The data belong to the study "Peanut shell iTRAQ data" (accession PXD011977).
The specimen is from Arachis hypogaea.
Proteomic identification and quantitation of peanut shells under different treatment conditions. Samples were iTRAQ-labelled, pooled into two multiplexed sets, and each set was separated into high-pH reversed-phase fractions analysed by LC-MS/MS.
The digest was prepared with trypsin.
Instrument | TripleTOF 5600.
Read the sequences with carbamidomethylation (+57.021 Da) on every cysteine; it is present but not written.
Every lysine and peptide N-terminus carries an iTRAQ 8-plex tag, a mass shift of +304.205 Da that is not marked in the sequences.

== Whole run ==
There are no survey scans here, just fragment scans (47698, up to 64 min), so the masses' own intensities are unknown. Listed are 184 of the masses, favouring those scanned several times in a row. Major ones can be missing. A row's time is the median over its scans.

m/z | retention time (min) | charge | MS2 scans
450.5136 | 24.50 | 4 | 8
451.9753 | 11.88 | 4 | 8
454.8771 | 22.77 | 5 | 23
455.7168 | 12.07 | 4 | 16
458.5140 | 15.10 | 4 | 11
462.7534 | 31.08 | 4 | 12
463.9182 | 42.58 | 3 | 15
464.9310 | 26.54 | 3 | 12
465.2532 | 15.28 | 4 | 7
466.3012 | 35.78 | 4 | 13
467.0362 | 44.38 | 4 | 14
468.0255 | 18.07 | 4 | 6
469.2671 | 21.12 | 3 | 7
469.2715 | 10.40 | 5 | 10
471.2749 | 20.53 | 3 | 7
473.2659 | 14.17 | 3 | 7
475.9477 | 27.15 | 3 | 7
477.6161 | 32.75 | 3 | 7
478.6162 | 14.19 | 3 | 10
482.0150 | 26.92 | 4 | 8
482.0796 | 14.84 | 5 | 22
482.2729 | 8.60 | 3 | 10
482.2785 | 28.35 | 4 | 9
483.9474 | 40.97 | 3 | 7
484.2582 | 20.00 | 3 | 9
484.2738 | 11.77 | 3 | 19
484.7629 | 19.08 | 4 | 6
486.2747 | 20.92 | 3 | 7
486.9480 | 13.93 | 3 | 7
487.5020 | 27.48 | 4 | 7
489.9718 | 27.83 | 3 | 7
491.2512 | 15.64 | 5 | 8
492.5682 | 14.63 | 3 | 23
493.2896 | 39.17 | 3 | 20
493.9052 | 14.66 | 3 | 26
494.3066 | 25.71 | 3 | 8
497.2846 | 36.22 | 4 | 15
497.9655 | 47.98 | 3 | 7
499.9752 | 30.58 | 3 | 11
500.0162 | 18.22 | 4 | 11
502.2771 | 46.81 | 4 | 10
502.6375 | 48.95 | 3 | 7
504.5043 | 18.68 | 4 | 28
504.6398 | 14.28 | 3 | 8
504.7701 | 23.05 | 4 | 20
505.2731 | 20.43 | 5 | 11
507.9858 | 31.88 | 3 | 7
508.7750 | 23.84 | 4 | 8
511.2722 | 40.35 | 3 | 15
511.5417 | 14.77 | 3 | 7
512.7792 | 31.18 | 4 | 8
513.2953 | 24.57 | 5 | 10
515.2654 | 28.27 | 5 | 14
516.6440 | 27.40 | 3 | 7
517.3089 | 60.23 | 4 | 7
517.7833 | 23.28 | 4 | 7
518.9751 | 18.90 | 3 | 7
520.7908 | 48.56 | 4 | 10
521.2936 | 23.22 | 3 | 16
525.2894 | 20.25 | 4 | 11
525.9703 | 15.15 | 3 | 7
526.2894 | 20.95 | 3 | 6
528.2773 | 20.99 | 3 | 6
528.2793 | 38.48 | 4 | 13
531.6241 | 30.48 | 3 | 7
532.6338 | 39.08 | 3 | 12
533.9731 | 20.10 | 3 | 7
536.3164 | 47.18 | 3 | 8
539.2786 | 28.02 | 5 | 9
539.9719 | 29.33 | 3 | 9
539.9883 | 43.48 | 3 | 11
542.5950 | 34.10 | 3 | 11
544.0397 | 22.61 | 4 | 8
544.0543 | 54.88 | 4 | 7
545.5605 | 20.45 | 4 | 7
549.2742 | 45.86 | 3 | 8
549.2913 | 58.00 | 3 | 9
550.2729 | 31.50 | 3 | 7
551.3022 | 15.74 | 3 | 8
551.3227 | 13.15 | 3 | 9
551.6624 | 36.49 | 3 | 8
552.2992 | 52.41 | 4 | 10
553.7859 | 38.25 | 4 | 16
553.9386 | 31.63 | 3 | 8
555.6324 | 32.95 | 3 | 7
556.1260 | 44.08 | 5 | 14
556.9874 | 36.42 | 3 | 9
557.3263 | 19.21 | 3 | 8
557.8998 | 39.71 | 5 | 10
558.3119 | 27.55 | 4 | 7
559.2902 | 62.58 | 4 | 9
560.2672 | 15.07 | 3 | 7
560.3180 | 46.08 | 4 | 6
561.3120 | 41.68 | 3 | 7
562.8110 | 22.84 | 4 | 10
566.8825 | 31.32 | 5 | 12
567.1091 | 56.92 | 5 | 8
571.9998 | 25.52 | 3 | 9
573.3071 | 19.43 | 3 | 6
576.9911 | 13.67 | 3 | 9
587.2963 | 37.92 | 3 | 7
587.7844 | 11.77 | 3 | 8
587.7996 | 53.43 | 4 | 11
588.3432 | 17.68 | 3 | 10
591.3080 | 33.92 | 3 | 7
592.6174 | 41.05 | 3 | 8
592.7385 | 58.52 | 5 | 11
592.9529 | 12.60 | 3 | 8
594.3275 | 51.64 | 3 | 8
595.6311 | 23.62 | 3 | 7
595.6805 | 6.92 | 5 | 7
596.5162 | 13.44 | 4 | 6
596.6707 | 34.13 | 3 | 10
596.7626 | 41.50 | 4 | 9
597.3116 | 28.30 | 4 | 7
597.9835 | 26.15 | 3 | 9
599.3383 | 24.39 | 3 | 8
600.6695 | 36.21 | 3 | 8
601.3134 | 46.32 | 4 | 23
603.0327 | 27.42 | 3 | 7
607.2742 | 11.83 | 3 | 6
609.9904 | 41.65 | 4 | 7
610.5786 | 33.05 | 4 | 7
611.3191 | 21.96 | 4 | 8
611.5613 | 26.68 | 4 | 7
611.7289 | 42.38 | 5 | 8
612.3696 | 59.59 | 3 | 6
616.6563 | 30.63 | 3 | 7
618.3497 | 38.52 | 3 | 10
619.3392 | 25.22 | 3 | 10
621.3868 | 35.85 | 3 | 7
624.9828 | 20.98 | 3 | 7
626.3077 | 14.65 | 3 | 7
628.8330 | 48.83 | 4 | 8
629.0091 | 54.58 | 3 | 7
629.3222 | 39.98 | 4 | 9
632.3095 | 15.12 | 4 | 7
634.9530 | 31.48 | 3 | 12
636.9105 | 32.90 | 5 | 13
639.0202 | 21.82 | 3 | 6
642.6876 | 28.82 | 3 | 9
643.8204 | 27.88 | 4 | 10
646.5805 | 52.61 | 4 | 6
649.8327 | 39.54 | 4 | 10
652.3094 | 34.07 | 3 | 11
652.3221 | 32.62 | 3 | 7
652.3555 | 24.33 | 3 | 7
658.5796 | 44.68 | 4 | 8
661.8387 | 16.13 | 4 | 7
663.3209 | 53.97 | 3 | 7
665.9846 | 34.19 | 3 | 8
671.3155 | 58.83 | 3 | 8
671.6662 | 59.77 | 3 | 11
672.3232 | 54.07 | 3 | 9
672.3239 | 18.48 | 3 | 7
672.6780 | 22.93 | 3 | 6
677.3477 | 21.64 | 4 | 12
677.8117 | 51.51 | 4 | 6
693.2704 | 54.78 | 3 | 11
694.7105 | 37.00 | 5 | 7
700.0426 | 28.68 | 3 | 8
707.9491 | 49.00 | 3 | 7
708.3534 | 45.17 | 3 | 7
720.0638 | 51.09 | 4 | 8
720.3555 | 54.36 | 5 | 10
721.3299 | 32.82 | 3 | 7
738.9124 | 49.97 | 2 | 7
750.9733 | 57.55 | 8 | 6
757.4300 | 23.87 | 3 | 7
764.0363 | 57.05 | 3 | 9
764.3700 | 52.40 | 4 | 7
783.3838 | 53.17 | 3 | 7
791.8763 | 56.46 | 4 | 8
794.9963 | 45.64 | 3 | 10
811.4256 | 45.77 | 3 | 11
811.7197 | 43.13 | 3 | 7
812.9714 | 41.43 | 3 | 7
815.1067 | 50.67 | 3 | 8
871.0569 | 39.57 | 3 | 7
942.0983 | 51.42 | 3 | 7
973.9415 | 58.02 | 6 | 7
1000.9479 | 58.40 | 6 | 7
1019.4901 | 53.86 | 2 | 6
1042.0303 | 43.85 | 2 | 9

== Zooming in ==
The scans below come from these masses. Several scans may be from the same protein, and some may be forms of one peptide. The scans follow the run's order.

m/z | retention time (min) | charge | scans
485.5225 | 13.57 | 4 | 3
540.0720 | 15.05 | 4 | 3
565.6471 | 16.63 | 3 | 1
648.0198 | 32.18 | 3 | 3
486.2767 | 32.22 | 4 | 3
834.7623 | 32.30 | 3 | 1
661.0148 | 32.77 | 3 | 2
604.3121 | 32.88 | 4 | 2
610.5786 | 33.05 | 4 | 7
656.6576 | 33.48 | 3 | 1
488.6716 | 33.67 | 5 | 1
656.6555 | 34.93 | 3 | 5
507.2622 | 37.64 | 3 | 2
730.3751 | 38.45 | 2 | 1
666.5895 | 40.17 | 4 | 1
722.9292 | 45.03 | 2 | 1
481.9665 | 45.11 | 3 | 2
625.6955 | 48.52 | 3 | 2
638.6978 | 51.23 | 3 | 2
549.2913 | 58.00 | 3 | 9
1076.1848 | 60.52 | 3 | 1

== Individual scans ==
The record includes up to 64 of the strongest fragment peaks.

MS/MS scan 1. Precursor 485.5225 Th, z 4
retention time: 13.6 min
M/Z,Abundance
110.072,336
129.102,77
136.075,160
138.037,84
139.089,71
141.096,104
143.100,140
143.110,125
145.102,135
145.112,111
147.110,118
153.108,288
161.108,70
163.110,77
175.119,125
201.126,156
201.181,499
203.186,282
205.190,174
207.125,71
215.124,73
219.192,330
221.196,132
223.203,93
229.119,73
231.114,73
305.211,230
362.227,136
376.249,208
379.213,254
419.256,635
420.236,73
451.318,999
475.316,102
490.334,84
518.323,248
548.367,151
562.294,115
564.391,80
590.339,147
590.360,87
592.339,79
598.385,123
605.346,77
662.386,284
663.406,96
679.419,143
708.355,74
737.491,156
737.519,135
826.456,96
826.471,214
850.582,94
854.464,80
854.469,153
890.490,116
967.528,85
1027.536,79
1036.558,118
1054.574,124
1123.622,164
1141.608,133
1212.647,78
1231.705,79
Interpretation: RETYLSSAEFK (99%)
Fragment annotation:
- 136.08: immonium Y
- 305.21: whole tag
- 451.32: y1
- 562.29: b7-H2O++
- 590.36: b2
- 598.39: y2
- 663.41: a3
- 826.47: a4
- 854.47: b4
- 967.53: b5
- 1036.56: b6-H2O
- 1054.57: b6
- 1123.62: b7-H2O
- 1141.61: b7
- 1212.65: b8

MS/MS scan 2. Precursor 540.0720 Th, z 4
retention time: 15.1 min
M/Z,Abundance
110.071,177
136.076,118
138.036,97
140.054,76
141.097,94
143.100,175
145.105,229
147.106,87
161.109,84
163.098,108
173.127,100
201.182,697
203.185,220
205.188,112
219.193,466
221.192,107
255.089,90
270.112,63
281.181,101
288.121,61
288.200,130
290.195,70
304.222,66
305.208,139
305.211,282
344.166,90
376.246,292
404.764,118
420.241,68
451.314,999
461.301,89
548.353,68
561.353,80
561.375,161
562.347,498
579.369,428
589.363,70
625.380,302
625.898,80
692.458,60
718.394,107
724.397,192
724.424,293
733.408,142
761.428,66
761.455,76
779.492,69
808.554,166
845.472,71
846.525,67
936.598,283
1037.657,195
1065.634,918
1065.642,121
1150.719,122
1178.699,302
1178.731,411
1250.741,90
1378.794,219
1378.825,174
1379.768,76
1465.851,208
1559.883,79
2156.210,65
Interpretation: AKQELAESIQK (99%)
Fragment annotation:
- 288.12: int(AES)
- 290.20: y2++
- 305.21: whole tag
- 376.25: b1
- 404.76: b2++
- 451.31: y1
- 561.35: y2-H2O
- 562.35: y2-NH3
- 579.37: y2
- 625.38: b6++
- 692.46: y3
- 724.42: b8-H2O++
- 733.41: b8++
- 761.46: y4-H2O
- 779.49: y4
- 808.55: b2
- 845.47: b10-NH3++
- 936.60: b3
- 1037.66: a4
- 1065.64: b4
- 1150.72: a5
- 1178.73: b5
- 1378.83: b7
- 1465.85: b8

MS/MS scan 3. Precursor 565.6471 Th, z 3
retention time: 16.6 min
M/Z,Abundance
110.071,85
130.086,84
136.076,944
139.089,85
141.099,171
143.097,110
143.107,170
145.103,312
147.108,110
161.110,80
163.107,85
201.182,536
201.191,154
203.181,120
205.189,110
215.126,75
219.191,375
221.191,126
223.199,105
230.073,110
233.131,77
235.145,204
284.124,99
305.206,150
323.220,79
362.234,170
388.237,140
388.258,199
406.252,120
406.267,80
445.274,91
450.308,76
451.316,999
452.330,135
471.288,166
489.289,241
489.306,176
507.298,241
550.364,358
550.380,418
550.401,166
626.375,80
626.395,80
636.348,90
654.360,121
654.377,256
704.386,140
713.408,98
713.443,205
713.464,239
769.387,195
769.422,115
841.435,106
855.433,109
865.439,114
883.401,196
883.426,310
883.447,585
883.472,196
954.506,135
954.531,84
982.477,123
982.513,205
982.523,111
Interpretation: TTFN(deam)NVYVK (80%); alternatively TTFNN(deam)VYVK (20%)
Fragment annotation, assuming the first:
- 136.08: immonium Y
- 305.21: whole tag
- 406.27: b1
- 451.32: y1
- 489.31: b2-H2O
- 507.30: b2
- 550.38: y2
- 626.38: a3
- 636.35: b3-H2O
- 654.38: b3
- 713.44: y3
- 769.39: b4
- 865.44: b5-H2O
- 883.45: b5
- 954.51: a6
- 982.51: b6

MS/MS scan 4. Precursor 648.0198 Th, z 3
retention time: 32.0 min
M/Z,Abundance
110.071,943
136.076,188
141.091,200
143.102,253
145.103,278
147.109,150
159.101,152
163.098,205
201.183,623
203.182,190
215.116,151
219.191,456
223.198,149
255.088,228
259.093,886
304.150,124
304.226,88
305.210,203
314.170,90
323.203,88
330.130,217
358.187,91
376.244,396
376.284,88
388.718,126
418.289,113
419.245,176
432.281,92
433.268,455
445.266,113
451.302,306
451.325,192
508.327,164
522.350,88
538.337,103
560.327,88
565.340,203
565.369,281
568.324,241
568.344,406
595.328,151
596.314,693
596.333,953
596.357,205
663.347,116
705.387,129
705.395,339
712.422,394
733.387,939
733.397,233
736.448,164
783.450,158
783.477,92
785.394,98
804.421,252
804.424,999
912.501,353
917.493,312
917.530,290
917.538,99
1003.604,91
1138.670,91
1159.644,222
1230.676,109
Interpretation: AGYHALIEAFGGK (99%)
Fragment annotation:
- 110.07: immonium H
- 136.08: immonium Y
- 305.21: whole tag
- 314.17: int(IEA)
- 358.19: b4-H2O++
- 376.24: b1
- 433.27: b2
- 451.33: y1
- 508.33: y2
- 565.37: y3
- 568.34: a3
- 596.33: b3
- 596.36: y9-H2O++
- 705.40: a4
- 712.42: y4
- 733.40: b4
- 783.48: y5
- 804.42: b5
- 912.50: y6
- 917.53: b6
- 1138.67: y8
- 1159.64: b8
- 1230.68: b9

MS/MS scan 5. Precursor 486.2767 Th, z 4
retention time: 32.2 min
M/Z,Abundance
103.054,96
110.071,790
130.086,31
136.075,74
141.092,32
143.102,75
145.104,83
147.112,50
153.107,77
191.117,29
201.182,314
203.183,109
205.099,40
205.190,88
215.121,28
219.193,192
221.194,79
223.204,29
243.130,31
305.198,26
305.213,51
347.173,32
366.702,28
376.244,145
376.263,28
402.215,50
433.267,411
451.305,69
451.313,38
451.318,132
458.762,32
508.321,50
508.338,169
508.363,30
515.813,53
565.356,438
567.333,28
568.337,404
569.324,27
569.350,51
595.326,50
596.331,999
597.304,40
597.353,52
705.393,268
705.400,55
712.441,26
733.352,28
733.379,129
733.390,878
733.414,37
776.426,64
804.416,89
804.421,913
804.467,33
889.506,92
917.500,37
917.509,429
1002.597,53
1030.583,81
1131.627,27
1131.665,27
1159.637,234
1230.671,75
The same neutral mass as scan 4, in a different charge state and at about the same time. The peaks in common include that scan's b4, b5, b6, b8, b9, y1, y2 and y3.
Interpretation: AGYHALIEAFGGK (99%)
Fragment annotation:
- 110.07: immonium H
- 136.08: immonium Y
- 205.10: int(FG)
- 243.13: int(IE)
- 305.21: whole tag
- 376.24: b1
- 433.27: b2
- 451.32: y1
- 508.34: y2
- 565.36: y3
- 568.34: a3
- 569.35: a3 iso1
- 596.33: b3
- 705.39: a4
- 733.39: b4
- 776.43: a5
- 804.42: b5
- 889.51: a6
- 917.51: b6
- 1002.60: a7
- 1030.58: b7
- 1131.63: a8
- 1159.64: b8
- 1230.67: b9

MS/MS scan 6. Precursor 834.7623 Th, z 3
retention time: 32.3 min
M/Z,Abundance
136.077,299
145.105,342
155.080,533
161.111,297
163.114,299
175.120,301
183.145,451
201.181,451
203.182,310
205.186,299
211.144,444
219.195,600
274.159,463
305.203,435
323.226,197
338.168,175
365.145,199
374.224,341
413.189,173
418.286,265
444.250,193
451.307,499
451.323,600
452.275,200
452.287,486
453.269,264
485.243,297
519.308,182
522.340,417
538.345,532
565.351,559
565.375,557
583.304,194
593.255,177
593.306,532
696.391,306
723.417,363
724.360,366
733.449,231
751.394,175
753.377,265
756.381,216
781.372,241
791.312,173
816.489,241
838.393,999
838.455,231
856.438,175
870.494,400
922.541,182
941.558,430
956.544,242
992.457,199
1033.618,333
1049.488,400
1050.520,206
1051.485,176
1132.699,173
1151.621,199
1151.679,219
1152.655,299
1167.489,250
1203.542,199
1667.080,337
Interpretation: SSGGMGGPGGPGFPLAFGQSK selected as M+1 (99%)
Fragment annotation:
- 451.32: y1
- 519.31: y7-NH3++
- 538.35: y2
- 593.31: b4
- 723.42: y4
- 724.36: b5
- 753.38: a6
- 781.37: b6
- 838.39: b7
- 870.49: y5
- 941.56: y6
- 992.46: b9
- 1049.49: b10
- 1151.68: y8
- 1203.54: b12

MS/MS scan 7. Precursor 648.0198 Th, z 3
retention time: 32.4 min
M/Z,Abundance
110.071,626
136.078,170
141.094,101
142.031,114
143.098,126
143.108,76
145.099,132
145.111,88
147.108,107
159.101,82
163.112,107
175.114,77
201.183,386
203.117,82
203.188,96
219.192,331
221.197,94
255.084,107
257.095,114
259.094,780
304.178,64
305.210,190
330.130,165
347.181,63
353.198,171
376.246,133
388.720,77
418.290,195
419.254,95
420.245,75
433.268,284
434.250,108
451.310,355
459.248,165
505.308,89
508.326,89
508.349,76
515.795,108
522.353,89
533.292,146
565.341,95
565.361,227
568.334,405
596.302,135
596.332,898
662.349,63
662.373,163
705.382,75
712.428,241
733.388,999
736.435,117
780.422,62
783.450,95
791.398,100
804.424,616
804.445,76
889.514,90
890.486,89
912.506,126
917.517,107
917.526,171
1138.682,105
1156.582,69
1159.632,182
The same precursor as scan 4 and at about the same time. Shared peaks include that scan's b4, b5, b6, b8, y3, y4, y6 and y8.
Interpretation: AGYHALIEAFGGK (99%)
Fragment annotation:
- 110.07: immonium H
- 136.08: immonium Y
- 305.21: whole tag
- 376.25: b1
- 433.27: b2
- 451.31: y1
- 459.25: b6++
- 508.35: y2
- 515.80: b7++
- 565.36: y3
- 568.33: a3
- 596.33: b3
- 712.43: y4
- 733.39: b4
- 783.45: y5
- 804.42: b5
- 889.51: a6
- 912.51: y6
- 917.52: b6
- 1138.68: y8
- 1159.63: b8

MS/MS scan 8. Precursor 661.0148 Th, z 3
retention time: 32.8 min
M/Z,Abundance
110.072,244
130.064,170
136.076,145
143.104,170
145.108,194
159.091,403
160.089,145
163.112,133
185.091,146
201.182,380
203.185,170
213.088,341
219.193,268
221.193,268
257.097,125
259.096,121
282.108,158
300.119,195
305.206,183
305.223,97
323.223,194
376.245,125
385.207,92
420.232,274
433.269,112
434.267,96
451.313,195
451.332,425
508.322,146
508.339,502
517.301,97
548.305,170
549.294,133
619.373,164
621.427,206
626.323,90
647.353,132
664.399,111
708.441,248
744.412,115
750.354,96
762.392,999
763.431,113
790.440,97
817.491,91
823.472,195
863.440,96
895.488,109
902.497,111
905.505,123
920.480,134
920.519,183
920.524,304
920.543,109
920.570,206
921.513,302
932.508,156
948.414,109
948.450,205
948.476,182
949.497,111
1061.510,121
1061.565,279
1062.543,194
Interpretation: DQVDWLPDSIGK (99%)
Fragment annotation:
- 159.09: immonium W
- 282.11: int(PDS-H2O)
- 300.12: int(PDS)
- 420.23: b1
- 451.31: y1
- 508.32: y7-H2O++
- 508.34: y2
- 517.30: y7++
- 548.31: b2
- 619.37: a3
- 621.43: y3
- 647.35: b3
- 708.44: y4
- 744.41: b4-H2O
- 762.39: b4
- 823.47: y5
- 902.50: y6-H2O
- 920.48: a5
- 920.54: y6
- 948.48: b5
- 1061.57: b6

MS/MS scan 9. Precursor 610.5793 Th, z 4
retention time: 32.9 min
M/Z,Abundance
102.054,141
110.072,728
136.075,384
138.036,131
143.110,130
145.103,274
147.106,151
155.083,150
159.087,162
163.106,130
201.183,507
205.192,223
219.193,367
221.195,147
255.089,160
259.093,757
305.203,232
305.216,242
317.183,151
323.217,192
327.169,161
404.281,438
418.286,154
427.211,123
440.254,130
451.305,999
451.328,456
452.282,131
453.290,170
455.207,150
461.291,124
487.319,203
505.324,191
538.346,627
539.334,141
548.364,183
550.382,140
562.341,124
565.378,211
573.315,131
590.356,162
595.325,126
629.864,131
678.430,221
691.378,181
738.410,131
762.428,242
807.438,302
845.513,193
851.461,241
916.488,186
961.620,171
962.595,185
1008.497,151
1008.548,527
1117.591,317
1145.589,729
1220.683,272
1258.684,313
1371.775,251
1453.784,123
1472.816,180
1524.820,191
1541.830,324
Interpretation: VTWPGYHIITSAAEASK (99%)
Fragment annotation:
- 102.05: immonium E
- 110.07: immonium H
- 136.08: immonium Y
- 305.20: y3++
- 305.22: whole tag
- 404.28: b1
- 451.33: y1
- 455.21: int(PGYH)
- 487.32: b2-H2O
- 505.32: b2
- 538.35: y2
- 573.32: b7++
- 629.86: b8++
- 738.41: y4
- 845.51: b5
- 851.46: b13++
- 1008.55: b6
- 1145.59: b7
- 1258.68: b8
- 1371.78: b9
- 1472.82: b10
- 1541.83: b11-H2O

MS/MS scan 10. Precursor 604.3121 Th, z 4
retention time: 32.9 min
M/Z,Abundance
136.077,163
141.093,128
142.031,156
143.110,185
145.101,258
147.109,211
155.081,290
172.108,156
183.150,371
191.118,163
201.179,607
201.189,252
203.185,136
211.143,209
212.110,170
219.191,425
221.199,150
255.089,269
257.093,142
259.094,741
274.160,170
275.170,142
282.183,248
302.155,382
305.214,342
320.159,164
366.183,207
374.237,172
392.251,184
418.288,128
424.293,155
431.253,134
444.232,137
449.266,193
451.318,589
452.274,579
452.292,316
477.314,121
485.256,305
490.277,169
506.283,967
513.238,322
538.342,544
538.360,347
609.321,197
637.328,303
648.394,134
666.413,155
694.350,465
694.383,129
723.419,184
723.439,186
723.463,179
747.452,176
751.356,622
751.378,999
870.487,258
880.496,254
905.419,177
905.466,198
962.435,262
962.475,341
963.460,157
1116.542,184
Interpretation: SGGMGGPGGPGFPLAFGQSK (99%)
Fragment annotation:
- 282.18: int(PLA)
- 302.16: int(PGF)
- 305.21: whole tag
- 366.18: int(PGGPG)
- 392.25: b1
- 431.25: b2-H2O
- 449.27: b2
- 451.32: y1
- 506.28: b3
- 513.24: int(PGGPGF)
- 538.34: y2
- 637.33: b4
- 648.39: y3-H2O
- 666.41: y3
- 694.35: b5
- 723.44: y4
- 751.38: b6
- 870.49: y5
- 880.50: y16-H2O++
- 905.47: b8
- 962.48: b9
- 1116.54: b11

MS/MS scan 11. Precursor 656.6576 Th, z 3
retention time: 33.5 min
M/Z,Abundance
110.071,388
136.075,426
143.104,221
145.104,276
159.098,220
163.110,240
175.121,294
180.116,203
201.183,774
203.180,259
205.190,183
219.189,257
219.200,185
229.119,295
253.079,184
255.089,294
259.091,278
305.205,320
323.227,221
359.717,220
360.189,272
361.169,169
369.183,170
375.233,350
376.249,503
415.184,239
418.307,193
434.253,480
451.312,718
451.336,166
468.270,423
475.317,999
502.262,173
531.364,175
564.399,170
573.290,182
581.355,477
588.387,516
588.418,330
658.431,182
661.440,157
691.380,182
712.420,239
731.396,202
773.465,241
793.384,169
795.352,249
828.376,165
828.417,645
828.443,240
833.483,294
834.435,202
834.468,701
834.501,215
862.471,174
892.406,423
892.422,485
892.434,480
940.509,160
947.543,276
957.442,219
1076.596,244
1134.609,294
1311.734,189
Interpretation: AVLMDLEPGTM(ox)DSIR (50%); alternatively AVLMDLEPGTM(ox)DSLR (50%)
Fragment annotation, assuming the first:
- 175.12: y1
- 361.17: y6-NH3++
- 375.23: y3
- 376.25: b1
- 475.32: b2
- 573.29: y5-CH4SO
- 588.39: b3
- 795.35: y7
- 828.42: y8-CH4SO
- 834.47: b5
- 892.42: y8
- 947.54: b6
- 1076.60: b7

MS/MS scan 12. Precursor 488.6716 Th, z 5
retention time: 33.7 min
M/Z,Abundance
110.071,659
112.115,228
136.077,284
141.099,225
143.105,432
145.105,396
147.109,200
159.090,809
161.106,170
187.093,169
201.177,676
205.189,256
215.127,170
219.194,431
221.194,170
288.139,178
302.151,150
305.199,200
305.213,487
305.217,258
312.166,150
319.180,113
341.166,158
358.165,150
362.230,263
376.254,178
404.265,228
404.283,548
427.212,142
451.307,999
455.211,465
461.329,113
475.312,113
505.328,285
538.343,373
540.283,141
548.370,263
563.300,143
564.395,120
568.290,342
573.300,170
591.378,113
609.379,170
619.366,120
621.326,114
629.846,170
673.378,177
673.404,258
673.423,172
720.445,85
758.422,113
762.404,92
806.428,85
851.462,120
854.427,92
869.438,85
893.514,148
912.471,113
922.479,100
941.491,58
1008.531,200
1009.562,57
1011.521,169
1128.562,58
The same neutral mass as scan 9, at another charge. Shared peaks include scan 9's b1, b2, b6, b13++, y2 and y3++.
Interpretation: VTWPGYHIITSAAEASK (99%)
Fragment annotation:
- 110.07: immonium H
- 136.08: immonium Y
- 159.09: immonium W
- 305.20: y3++
- 305.21: whole tag
- 404.28: b1
- 451.31: y1
- 505.33: b2
- 538.34: y2
- 568.29: int(PGYHI)
- 573.30: b7++
- 591.38: y3-H2O
- 609.38: y3
- 629.85: b8++
- 673.40: b3-H2O
- 851.46: b13++
- 1008.53: b6
- 1009.56: y16-H2O++

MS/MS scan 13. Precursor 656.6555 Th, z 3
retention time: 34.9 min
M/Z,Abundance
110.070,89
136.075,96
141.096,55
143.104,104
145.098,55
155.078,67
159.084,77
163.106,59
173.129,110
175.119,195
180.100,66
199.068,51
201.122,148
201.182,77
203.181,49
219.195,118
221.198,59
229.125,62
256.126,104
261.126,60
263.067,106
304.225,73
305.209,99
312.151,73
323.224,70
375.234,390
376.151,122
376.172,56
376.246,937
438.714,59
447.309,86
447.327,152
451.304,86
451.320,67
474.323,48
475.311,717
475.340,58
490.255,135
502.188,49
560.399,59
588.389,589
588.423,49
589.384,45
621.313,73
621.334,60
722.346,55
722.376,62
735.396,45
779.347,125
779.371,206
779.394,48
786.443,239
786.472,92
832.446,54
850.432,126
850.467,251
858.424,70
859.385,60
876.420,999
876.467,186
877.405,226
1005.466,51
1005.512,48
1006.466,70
Interpretation: AVLM(ox)DLEPGTMDSIR (50%); alternatively AVLM(ox)DLEPGTMDSLR (50%)
Fragment annotation, assuming the first:
- 155.08: int(PG)
- 173.13: int(SI-CO)
- 175.12: y1
- 201.12: int(SI)
- 256.13: int(PGT)
- 261.13: int(LM(ox))
- 263.07: int(M(ox)D)
- 305.21: whole tag
- 375.23: y3
- 376.15: int(LM(ox)D)
- 376.25: b1
- 438.71: y8++
- 447.33: a2
- 475.31: b2
- 490.26: y4
- 502.19: int(PGTMD)
- 560.40: a3
- 588.39: b3
- 589.38: b3 iso1
- 621.31: y5
- 722.35: y6
- 779.37: y7
- 786.47: b5-CH4SO
- 832.45: b5-H2O
- 850.47: b5
- 858.42: y8-H2O
- 859.39: y8-NH3
- 876.42: y8
- 1005.47: y9

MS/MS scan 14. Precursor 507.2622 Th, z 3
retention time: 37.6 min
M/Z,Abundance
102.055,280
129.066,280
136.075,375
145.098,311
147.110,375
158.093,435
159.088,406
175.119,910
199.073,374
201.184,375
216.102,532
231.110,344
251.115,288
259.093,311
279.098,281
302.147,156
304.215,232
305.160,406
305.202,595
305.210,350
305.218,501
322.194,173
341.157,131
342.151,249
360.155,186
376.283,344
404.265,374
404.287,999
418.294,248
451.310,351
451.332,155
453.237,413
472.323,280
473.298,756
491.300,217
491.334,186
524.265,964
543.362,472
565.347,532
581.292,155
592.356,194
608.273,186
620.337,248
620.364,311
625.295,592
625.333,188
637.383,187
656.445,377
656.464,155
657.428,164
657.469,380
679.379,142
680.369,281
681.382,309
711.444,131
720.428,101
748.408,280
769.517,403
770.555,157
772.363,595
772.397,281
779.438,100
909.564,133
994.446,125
Interpretation: VSEQFTAMFR (99%)
Fragment annotation:
- 102.06: immonium E
- 158.09: y1-NH3
- 175.12: y1
- 305.16: y2-NH3
- 305.22: whole tag
- 322.19: y2
- 376.28: a1
- 404.29: b1
- 453.24: y3
- 473.30: b2-H2O
- 491.30: b2
- 524.27: y4
- 592.36: a3
- 608.27: y5-NH3
- 620.36: b3
- 625.30: y5
- 720.43: a4
- 748.41: b4
- 772.40: y6

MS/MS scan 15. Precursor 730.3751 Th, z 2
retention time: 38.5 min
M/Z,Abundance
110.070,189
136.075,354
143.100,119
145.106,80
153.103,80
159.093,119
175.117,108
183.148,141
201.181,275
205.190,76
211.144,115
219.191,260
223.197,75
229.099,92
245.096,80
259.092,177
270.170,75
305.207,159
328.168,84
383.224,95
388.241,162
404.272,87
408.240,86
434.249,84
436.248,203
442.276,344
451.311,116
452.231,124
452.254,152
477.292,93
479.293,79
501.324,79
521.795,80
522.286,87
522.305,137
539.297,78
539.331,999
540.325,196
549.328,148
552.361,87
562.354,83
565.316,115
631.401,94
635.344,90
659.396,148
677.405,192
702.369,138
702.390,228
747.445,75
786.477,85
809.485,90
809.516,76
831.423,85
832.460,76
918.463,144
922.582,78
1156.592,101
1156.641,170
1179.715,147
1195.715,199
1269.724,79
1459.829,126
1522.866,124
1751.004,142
Interpretation: unidentified

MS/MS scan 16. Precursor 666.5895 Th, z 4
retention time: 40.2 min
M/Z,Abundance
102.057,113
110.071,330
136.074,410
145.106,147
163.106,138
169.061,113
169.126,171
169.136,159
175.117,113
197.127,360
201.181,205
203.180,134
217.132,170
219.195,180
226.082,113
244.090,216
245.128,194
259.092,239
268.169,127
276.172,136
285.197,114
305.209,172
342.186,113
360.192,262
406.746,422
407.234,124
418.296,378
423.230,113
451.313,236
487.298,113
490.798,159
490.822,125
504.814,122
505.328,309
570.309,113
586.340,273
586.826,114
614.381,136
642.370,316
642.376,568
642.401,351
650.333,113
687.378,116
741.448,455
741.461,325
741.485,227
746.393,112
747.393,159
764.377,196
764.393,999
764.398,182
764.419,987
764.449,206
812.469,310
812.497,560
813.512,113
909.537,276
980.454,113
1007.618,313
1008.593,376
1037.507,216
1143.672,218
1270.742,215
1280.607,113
Interpretation: LSHVAPVYVINEGSEPPFFTR (99%)
Fragment annotation:
- 102.06: immonium E
- 110.07: immonium H
- 136.07: immonium Y
- 169.14: int(PV-CO)
- 175.12: y1
- 197.13: int(PV)
- 217.13: int(PF-CO)
- 226.08: int(NE-H2O)
- 244.09: int(NE)
- 245.13: int(PF)
- 268.17: int(VAP)
- 276.17: y2
- 305.21: whole tag
- 342.19: int(PPF)
- 360.19: int(PVY)
- 406.75: b5++
- 418.30: b1
- 423.23: y3
- 504.81: b7++
- 505.33: b2
- 570.31: y4
- 586.34: b8++
- 614.38: a3
- 642.38: b3
- 650.33: y5-NH3
- 741.46: b4
- 746.39: y6-H2O
- 747.39: y6-NH3
- 764.42: y6
- 812.50: b5
- 813.51: b5 iso1
- 909.54: b6
- 980.45: y8
- 1008.59: b7
- 1037.51: y9
- 1270.74: b9
- 1280.61: y11

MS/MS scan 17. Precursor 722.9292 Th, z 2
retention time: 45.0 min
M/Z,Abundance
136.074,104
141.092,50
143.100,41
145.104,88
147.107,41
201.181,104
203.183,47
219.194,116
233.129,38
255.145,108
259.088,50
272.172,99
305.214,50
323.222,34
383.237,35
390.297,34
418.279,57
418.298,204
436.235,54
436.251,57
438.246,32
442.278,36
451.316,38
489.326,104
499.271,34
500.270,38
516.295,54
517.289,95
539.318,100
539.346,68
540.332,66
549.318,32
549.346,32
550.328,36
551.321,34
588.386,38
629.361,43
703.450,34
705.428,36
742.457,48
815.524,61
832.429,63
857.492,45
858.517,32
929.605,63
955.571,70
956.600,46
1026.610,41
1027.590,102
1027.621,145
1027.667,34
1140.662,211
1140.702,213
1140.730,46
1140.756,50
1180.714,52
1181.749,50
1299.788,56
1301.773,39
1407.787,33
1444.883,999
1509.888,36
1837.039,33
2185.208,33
Interpretation: LAVN(deam)LIPFPR (90%); alternatively LAVNLIPFPR selected as M+1 (10%)
Fragment annotation, assuming the first:
- 255.15: y2-NH3
- 272.17: y2
- 305.21: whole tag
- 390.30: a1
- 418.30: b1
- 489.33: b2
- 499.27: y4-NH3
- 516.30: y4
- 588.39: b3
- 629.36: y5
- 703.45: b4
- 742.46: y6
- 857.49: y7
- 929.61: b6
- 1026.61: b7
- 1027.59: y9
- 1444.88: parent

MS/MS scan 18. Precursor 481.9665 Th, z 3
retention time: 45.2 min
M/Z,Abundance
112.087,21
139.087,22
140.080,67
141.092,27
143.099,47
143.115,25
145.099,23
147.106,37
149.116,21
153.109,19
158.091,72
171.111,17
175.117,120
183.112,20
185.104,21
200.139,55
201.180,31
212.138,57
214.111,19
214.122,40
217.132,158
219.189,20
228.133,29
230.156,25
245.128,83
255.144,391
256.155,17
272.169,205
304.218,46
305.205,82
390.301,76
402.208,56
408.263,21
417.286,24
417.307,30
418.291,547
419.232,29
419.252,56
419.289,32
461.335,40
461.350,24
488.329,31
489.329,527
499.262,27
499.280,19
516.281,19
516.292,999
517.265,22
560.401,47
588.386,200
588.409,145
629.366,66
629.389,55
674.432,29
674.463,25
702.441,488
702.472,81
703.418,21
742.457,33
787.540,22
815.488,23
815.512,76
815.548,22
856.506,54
Compared with scan 17, the neutral mass is about 0.97 Da lighter. Recurring here: scan 17's b1, b2, y2, y4, y5 and y6. Moved by the same mass: that scan's y7 to 856.51.
Interpretation: LAVNLIPFPR (99%)
Fragment annotation:
- 112.09: immonium R-NH3
- 143.12: int(AV-CO)
- 158.09: y1-NH3
- 171.11: int(AV)
- 175.12: y1
- 200.14: int(NL-CO)
- 217.13: int(PF-CO)
- 228.13: int(NL)
- 245.13: int(PF)
- 255.14: y2-NH3
- 272.17: y2
- 305.21: whole tag
- 390.30: a1
- 402.21: y3-NH3
- 418.29: b1
- 419.23: y3
- 419.29: b1 iso1
- 461.34: a2
- 489.33: b2
- 499.26: y4-NH3
- 516.29: y4
- 560.40: a3
- 588.41: b3
- 629.37: y5
- 702.44: b4
- 742.46: y6
- 815.51: b5
- 856.51: y7

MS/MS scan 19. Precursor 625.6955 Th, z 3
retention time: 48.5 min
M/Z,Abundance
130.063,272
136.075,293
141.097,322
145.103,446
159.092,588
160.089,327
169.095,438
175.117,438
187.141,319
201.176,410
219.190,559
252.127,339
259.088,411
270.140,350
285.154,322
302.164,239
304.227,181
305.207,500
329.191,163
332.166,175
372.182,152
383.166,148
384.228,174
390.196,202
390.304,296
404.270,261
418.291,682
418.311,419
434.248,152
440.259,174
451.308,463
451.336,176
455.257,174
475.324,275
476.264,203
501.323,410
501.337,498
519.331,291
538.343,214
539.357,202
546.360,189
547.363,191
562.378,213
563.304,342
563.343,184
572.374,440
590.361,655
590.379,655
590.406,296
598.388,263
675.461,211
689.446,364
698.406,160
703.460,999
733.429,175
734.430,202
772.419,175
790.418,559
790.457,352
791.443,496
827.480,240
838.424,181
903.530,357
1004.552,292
Interpretation: ITALPATIGGLSSLTR (99%)
Fragment annotation:
- 175.12: y1
- 252.13: int(PAT-H2O)
- 270.14: int(PAT)
- 302.16: int(SLT)
- 305.21: whole tag
- 390.30: a1
- 418.29: b1
- 476.26: y4
- 501.34: b2-H2O
- 519.33: b2
- 562.38: a3
- 563.30: y5
- 572.37: b3-H2O
- 590.38: b3
- 675.46: a4
- 703.46: b4
- 733.43: y7
- 772.42: y8-H2O
- 790.46: y8
- 903.53: y9
- 1004.55: y10

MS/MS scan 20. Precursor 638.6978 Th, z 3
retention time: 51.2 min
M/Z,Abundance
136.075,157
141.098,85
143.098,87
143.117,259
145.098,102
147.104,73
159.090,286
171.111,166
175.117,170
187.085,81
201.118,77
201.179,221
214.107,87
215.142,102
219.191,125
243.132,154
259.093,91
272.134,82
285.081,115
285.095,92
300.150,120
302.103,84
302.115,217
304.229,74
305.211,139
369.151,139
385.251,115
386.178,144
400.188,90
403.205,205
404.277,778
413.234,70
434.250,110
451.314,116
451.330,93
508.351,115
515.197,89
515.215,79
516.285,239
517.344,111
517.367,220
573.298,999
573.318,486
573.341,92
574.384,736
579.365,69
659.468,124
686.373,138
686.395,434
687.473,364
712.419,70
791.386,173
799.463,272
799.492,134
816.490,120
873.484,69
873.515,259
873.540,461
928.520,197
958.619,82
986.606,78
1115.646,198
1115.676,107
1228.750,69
Interpretation: VLGIEGIELIGINNR (99%)
Fragment annotation:
- 143.12: int(LG-CO)
- 171.11: int(LG)
- 175.12: y1
- 215.14: int(IE-CO)
- 243.13: int(IE)
- 272.13: y2-NH3
- 300.15: int(GIE)
- 305.21: whole tag
- 386.18: y3-NH3
- 403.21: y3
- 404.28: b1
- 413.23: int(LGIE)
- 516.29: y4
- 517.37: b2
- 573.32: y5
- 574.38: b3
- 659.47: a4
- 686.40: y6
- 687.47: b4
- 799.49: y7
- 816.49: b5
- 873.54: b6
- 928.52: y8
- 958.62: a7
- 986.61: b7
- 1115.68: b8
- 1228.75: b9

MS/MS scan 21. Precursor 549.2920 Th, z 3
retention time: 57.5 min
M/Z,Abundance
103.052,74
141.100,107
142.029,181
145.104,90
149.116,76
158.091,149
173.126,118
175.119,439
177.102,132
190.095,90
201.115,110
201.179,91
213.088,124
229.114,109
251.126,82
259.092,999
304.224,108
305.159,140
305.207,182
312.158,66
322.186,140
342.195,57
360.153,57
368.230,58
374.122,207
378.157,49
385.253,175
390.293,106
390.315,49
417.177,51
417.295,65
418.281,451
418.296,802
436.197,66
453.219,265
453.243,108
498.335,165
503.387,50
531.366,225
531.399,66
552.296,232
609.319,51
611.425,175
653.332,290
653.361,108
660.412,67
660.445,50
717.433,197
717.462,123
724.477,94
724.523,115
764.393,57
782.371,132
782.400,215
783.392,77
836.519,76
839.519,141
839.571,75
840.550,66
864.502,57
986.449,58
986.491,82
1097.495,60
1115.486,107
Interpretation: IIEGFETVMFR (99%)
Fragment annotation:
- 158.09: y1-NH3
- 175.12: y1
- 305.16: y2-NH3
- 305.21: whole tag
- 322.19: y2
- 360.15: int(FET-H2O)
- 378.16: int(FET)
- 390.29: a1
- 418.30: b1
- 436.20: y3-NH3
- 453.22: y3
- 503.39: a2
- 531.37: b2
- 552.30: y4
- 653.33: y5
- 660.41: b3
- 717.43: b4
- 764.39: y6-H2O
- 782.40: y6
- 783.39: y6 iso1
- 836.52: a5
- 864.50: b5
- 986.49: y8
- 1097.50: y9-H2O
- 1115.49: y9

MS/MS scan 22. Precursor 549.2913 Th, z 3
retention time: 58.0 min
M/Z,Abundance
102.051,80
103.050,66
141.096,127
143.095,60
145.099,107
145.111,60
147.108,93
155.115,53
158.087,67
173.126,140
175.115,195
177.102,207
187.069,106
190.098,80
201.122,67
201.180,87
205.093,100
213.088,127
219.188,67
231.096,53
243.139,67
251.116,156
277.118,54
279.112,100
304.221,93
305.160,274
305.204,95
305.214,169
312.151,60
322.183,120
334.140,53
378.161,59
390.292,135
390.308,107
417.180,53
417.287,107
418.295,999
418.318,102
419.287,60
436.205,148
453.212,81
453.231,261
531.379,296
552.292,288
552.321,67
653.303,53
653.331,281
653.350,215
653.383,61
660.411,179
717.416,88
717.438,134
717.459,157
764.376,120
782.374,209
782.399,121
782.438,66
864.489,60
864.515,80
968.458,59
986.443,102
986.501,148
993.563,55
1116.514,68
Same precursor as scan 21. Recurring here: that scan's b2, b3, b4, b5, y1, y2, y4 and y8.
Interpretation: IIEGFETVMFR (99%)
Fragment annotation:
- 158.09: y1-NH3
- 173.13: int(TV-CO)
- 175.12: y1
- 177.10: int(GF-CO)
- 187.07: int(EG)
- 201.12: int(TV)
- 205.09: int(GF)
- 213.09: int(ET-H2O)
- 231.10: int(ET)
- 251.12: int(MF-CO)
- 277.12: int(FE)
- 279.11: int(MF)
- 305.16: y2-NH3
- 305.21: whole tag
- 322.18: y2
- 334.14: int(EGF)
- 378.16: int(FET)
- 390.31: a1
- 418.30: b1
- 436.21: y3-NH3
- 453.23: y3
- 531.38: b2
- 552.29: y4
- 653.35: y5
- 660.41: b3
- 717.44: b4
- 764.38: y6-H2O
- 782.37: y6
- 864.52: b5
- 968.46: y8-H2O
- 986.50: y8
- 993.56: b6

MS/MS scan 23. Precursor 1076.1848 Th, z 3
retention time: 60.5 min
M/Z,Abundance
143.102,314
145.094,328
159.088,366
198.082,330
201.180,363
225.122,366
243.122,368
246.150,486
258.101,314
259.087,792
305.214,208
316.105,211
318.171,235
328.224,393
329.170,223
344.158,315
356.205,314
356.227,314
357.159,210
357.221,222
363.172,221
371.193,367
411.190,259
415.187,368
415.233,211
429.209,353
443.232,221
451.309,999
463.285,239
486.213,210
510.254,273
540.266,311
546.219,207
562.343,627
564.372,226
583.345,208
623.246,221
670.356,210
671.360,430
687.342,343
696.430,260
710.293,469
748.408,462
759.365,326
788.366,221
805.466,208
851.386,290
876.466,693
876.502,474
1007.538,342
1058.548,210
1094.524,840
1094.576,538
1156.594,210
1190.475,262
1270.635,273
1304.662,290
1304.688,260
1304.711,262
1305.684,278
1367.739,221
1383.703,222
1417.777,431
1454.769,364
Interpretation: no reliable match

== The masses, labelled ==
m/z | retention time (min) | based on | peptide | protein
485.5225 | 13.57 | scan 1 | RETYLSSAEFK | HP domain-containing protein (A0A445DHP5)
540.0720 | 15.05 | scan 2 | AKQELAESIQK | MDH
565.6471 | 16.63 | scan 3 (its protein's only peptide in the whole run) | TTFN(deam)NVYVK (site uncertain) | Polyadenylate-binding protein (A0A445CXW8) (rests on one peptide)
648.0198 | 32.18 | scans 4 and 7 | AGYHALIEAFGGK | 2-hydroxyacyl-CoA lyase (A0A444YYV3)
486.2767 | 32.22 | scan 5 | AGYHALIEAFGGK | 2-hydroxyacyl-CoA lyase (A0A444YYV3)
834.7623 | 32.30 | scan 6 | SSGGMGGPGGPGFPLAFGQSK selected as M+1 | AAA+ ATPase domain-containing protein (A0A444ZH09)
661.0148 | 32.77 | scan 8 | DQVDWLPDSIGK | Disease resistance R13L4/SHOC-2-like LRR domain-containing protein (A0A444WV47)
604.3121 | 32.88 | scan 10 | SGGMGGPGGPGFPLAFGQSK | AAA+ ATPase domain-containing protein (A0A444ZH09)
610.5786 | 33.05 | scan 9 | VTWPGYHIITSAAEASK | Pectinesterase (A0A445D7V0)
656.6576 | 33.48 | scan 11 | AVLMDLEPGTM(ox)DSIR (I or L uncertain) | Tubulin beta chain (A0A444YG88)
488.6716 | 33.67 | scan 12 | VTWPGYHIITSAAEASK | Pectinesterase (A0A445D7V0)
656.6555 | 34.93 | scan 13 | AVLM(ox)DLEPGTMDSIR (I or L uncertain) | Tubulin beta chain (A0A444YG88)
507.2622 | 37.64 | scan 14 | VSEQFTAMFR | Tubulin beta chain (A0A444YG88)
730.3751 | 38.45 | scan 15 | unlabelled | -
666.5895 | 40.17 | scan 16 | LSHVAPVYVINEGSEPPFFTR | HP domain-containing protein (A0A445DHP5)
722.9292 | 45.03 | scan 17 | LAVN(deam)LIPFPR | Tubulin beta chain (A0A444YG88)
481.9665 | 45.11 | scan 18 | LAVNLIPFPR | Tubulin beta chain (A0A444YG88)
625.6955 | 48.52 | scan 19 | ITALPATIGGLSSLTR | Disease resistance R13L4/SHOC-2-like LRR domain-containing protein (A0A444WV47)
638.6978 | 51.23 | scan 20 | VLGIEGIELIGINNR | indole-3-glycerol-phosphate synthase (A0A445AKZ4)
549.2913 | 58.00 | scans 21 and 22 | IIEGFETVMFR | HP domain-containing protein (A0A445DHP5)
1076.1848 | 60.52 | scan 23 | unlabelled | -

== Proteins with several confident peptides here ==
- Scans 1, 16, 21 and 22: 3 peptides of HP domain-containing protein (Ahy_A04g020442, A0A445DHP5). These scans cover residues 324-334, 690-710 and 924-934 of its 975 residues.
- Scans 6 and 10: 2 peptides of AAA+ ATPase domain-containing protein (Ahy_B04g070459, A0A444ZH09). These scans cover residues 196-216 of its 692 residues.
- Scans 8 and 19: 2 peptides of Disease resistance R13L4/SHOC-2-like LRR domain-containing protein (Ahy_Scaffold1g107237, A0A444WV47). These scans cover residues 263-274 and 288-303 of its 584 residues.
- Scans 11, 13, 14, 17 and 18: 3 peptides of Tubulin beta chain (Ahy_B06g079820, A0A444YG88). These scans cover residues 71-85, 261-270 and 389-398 of its 457 residues.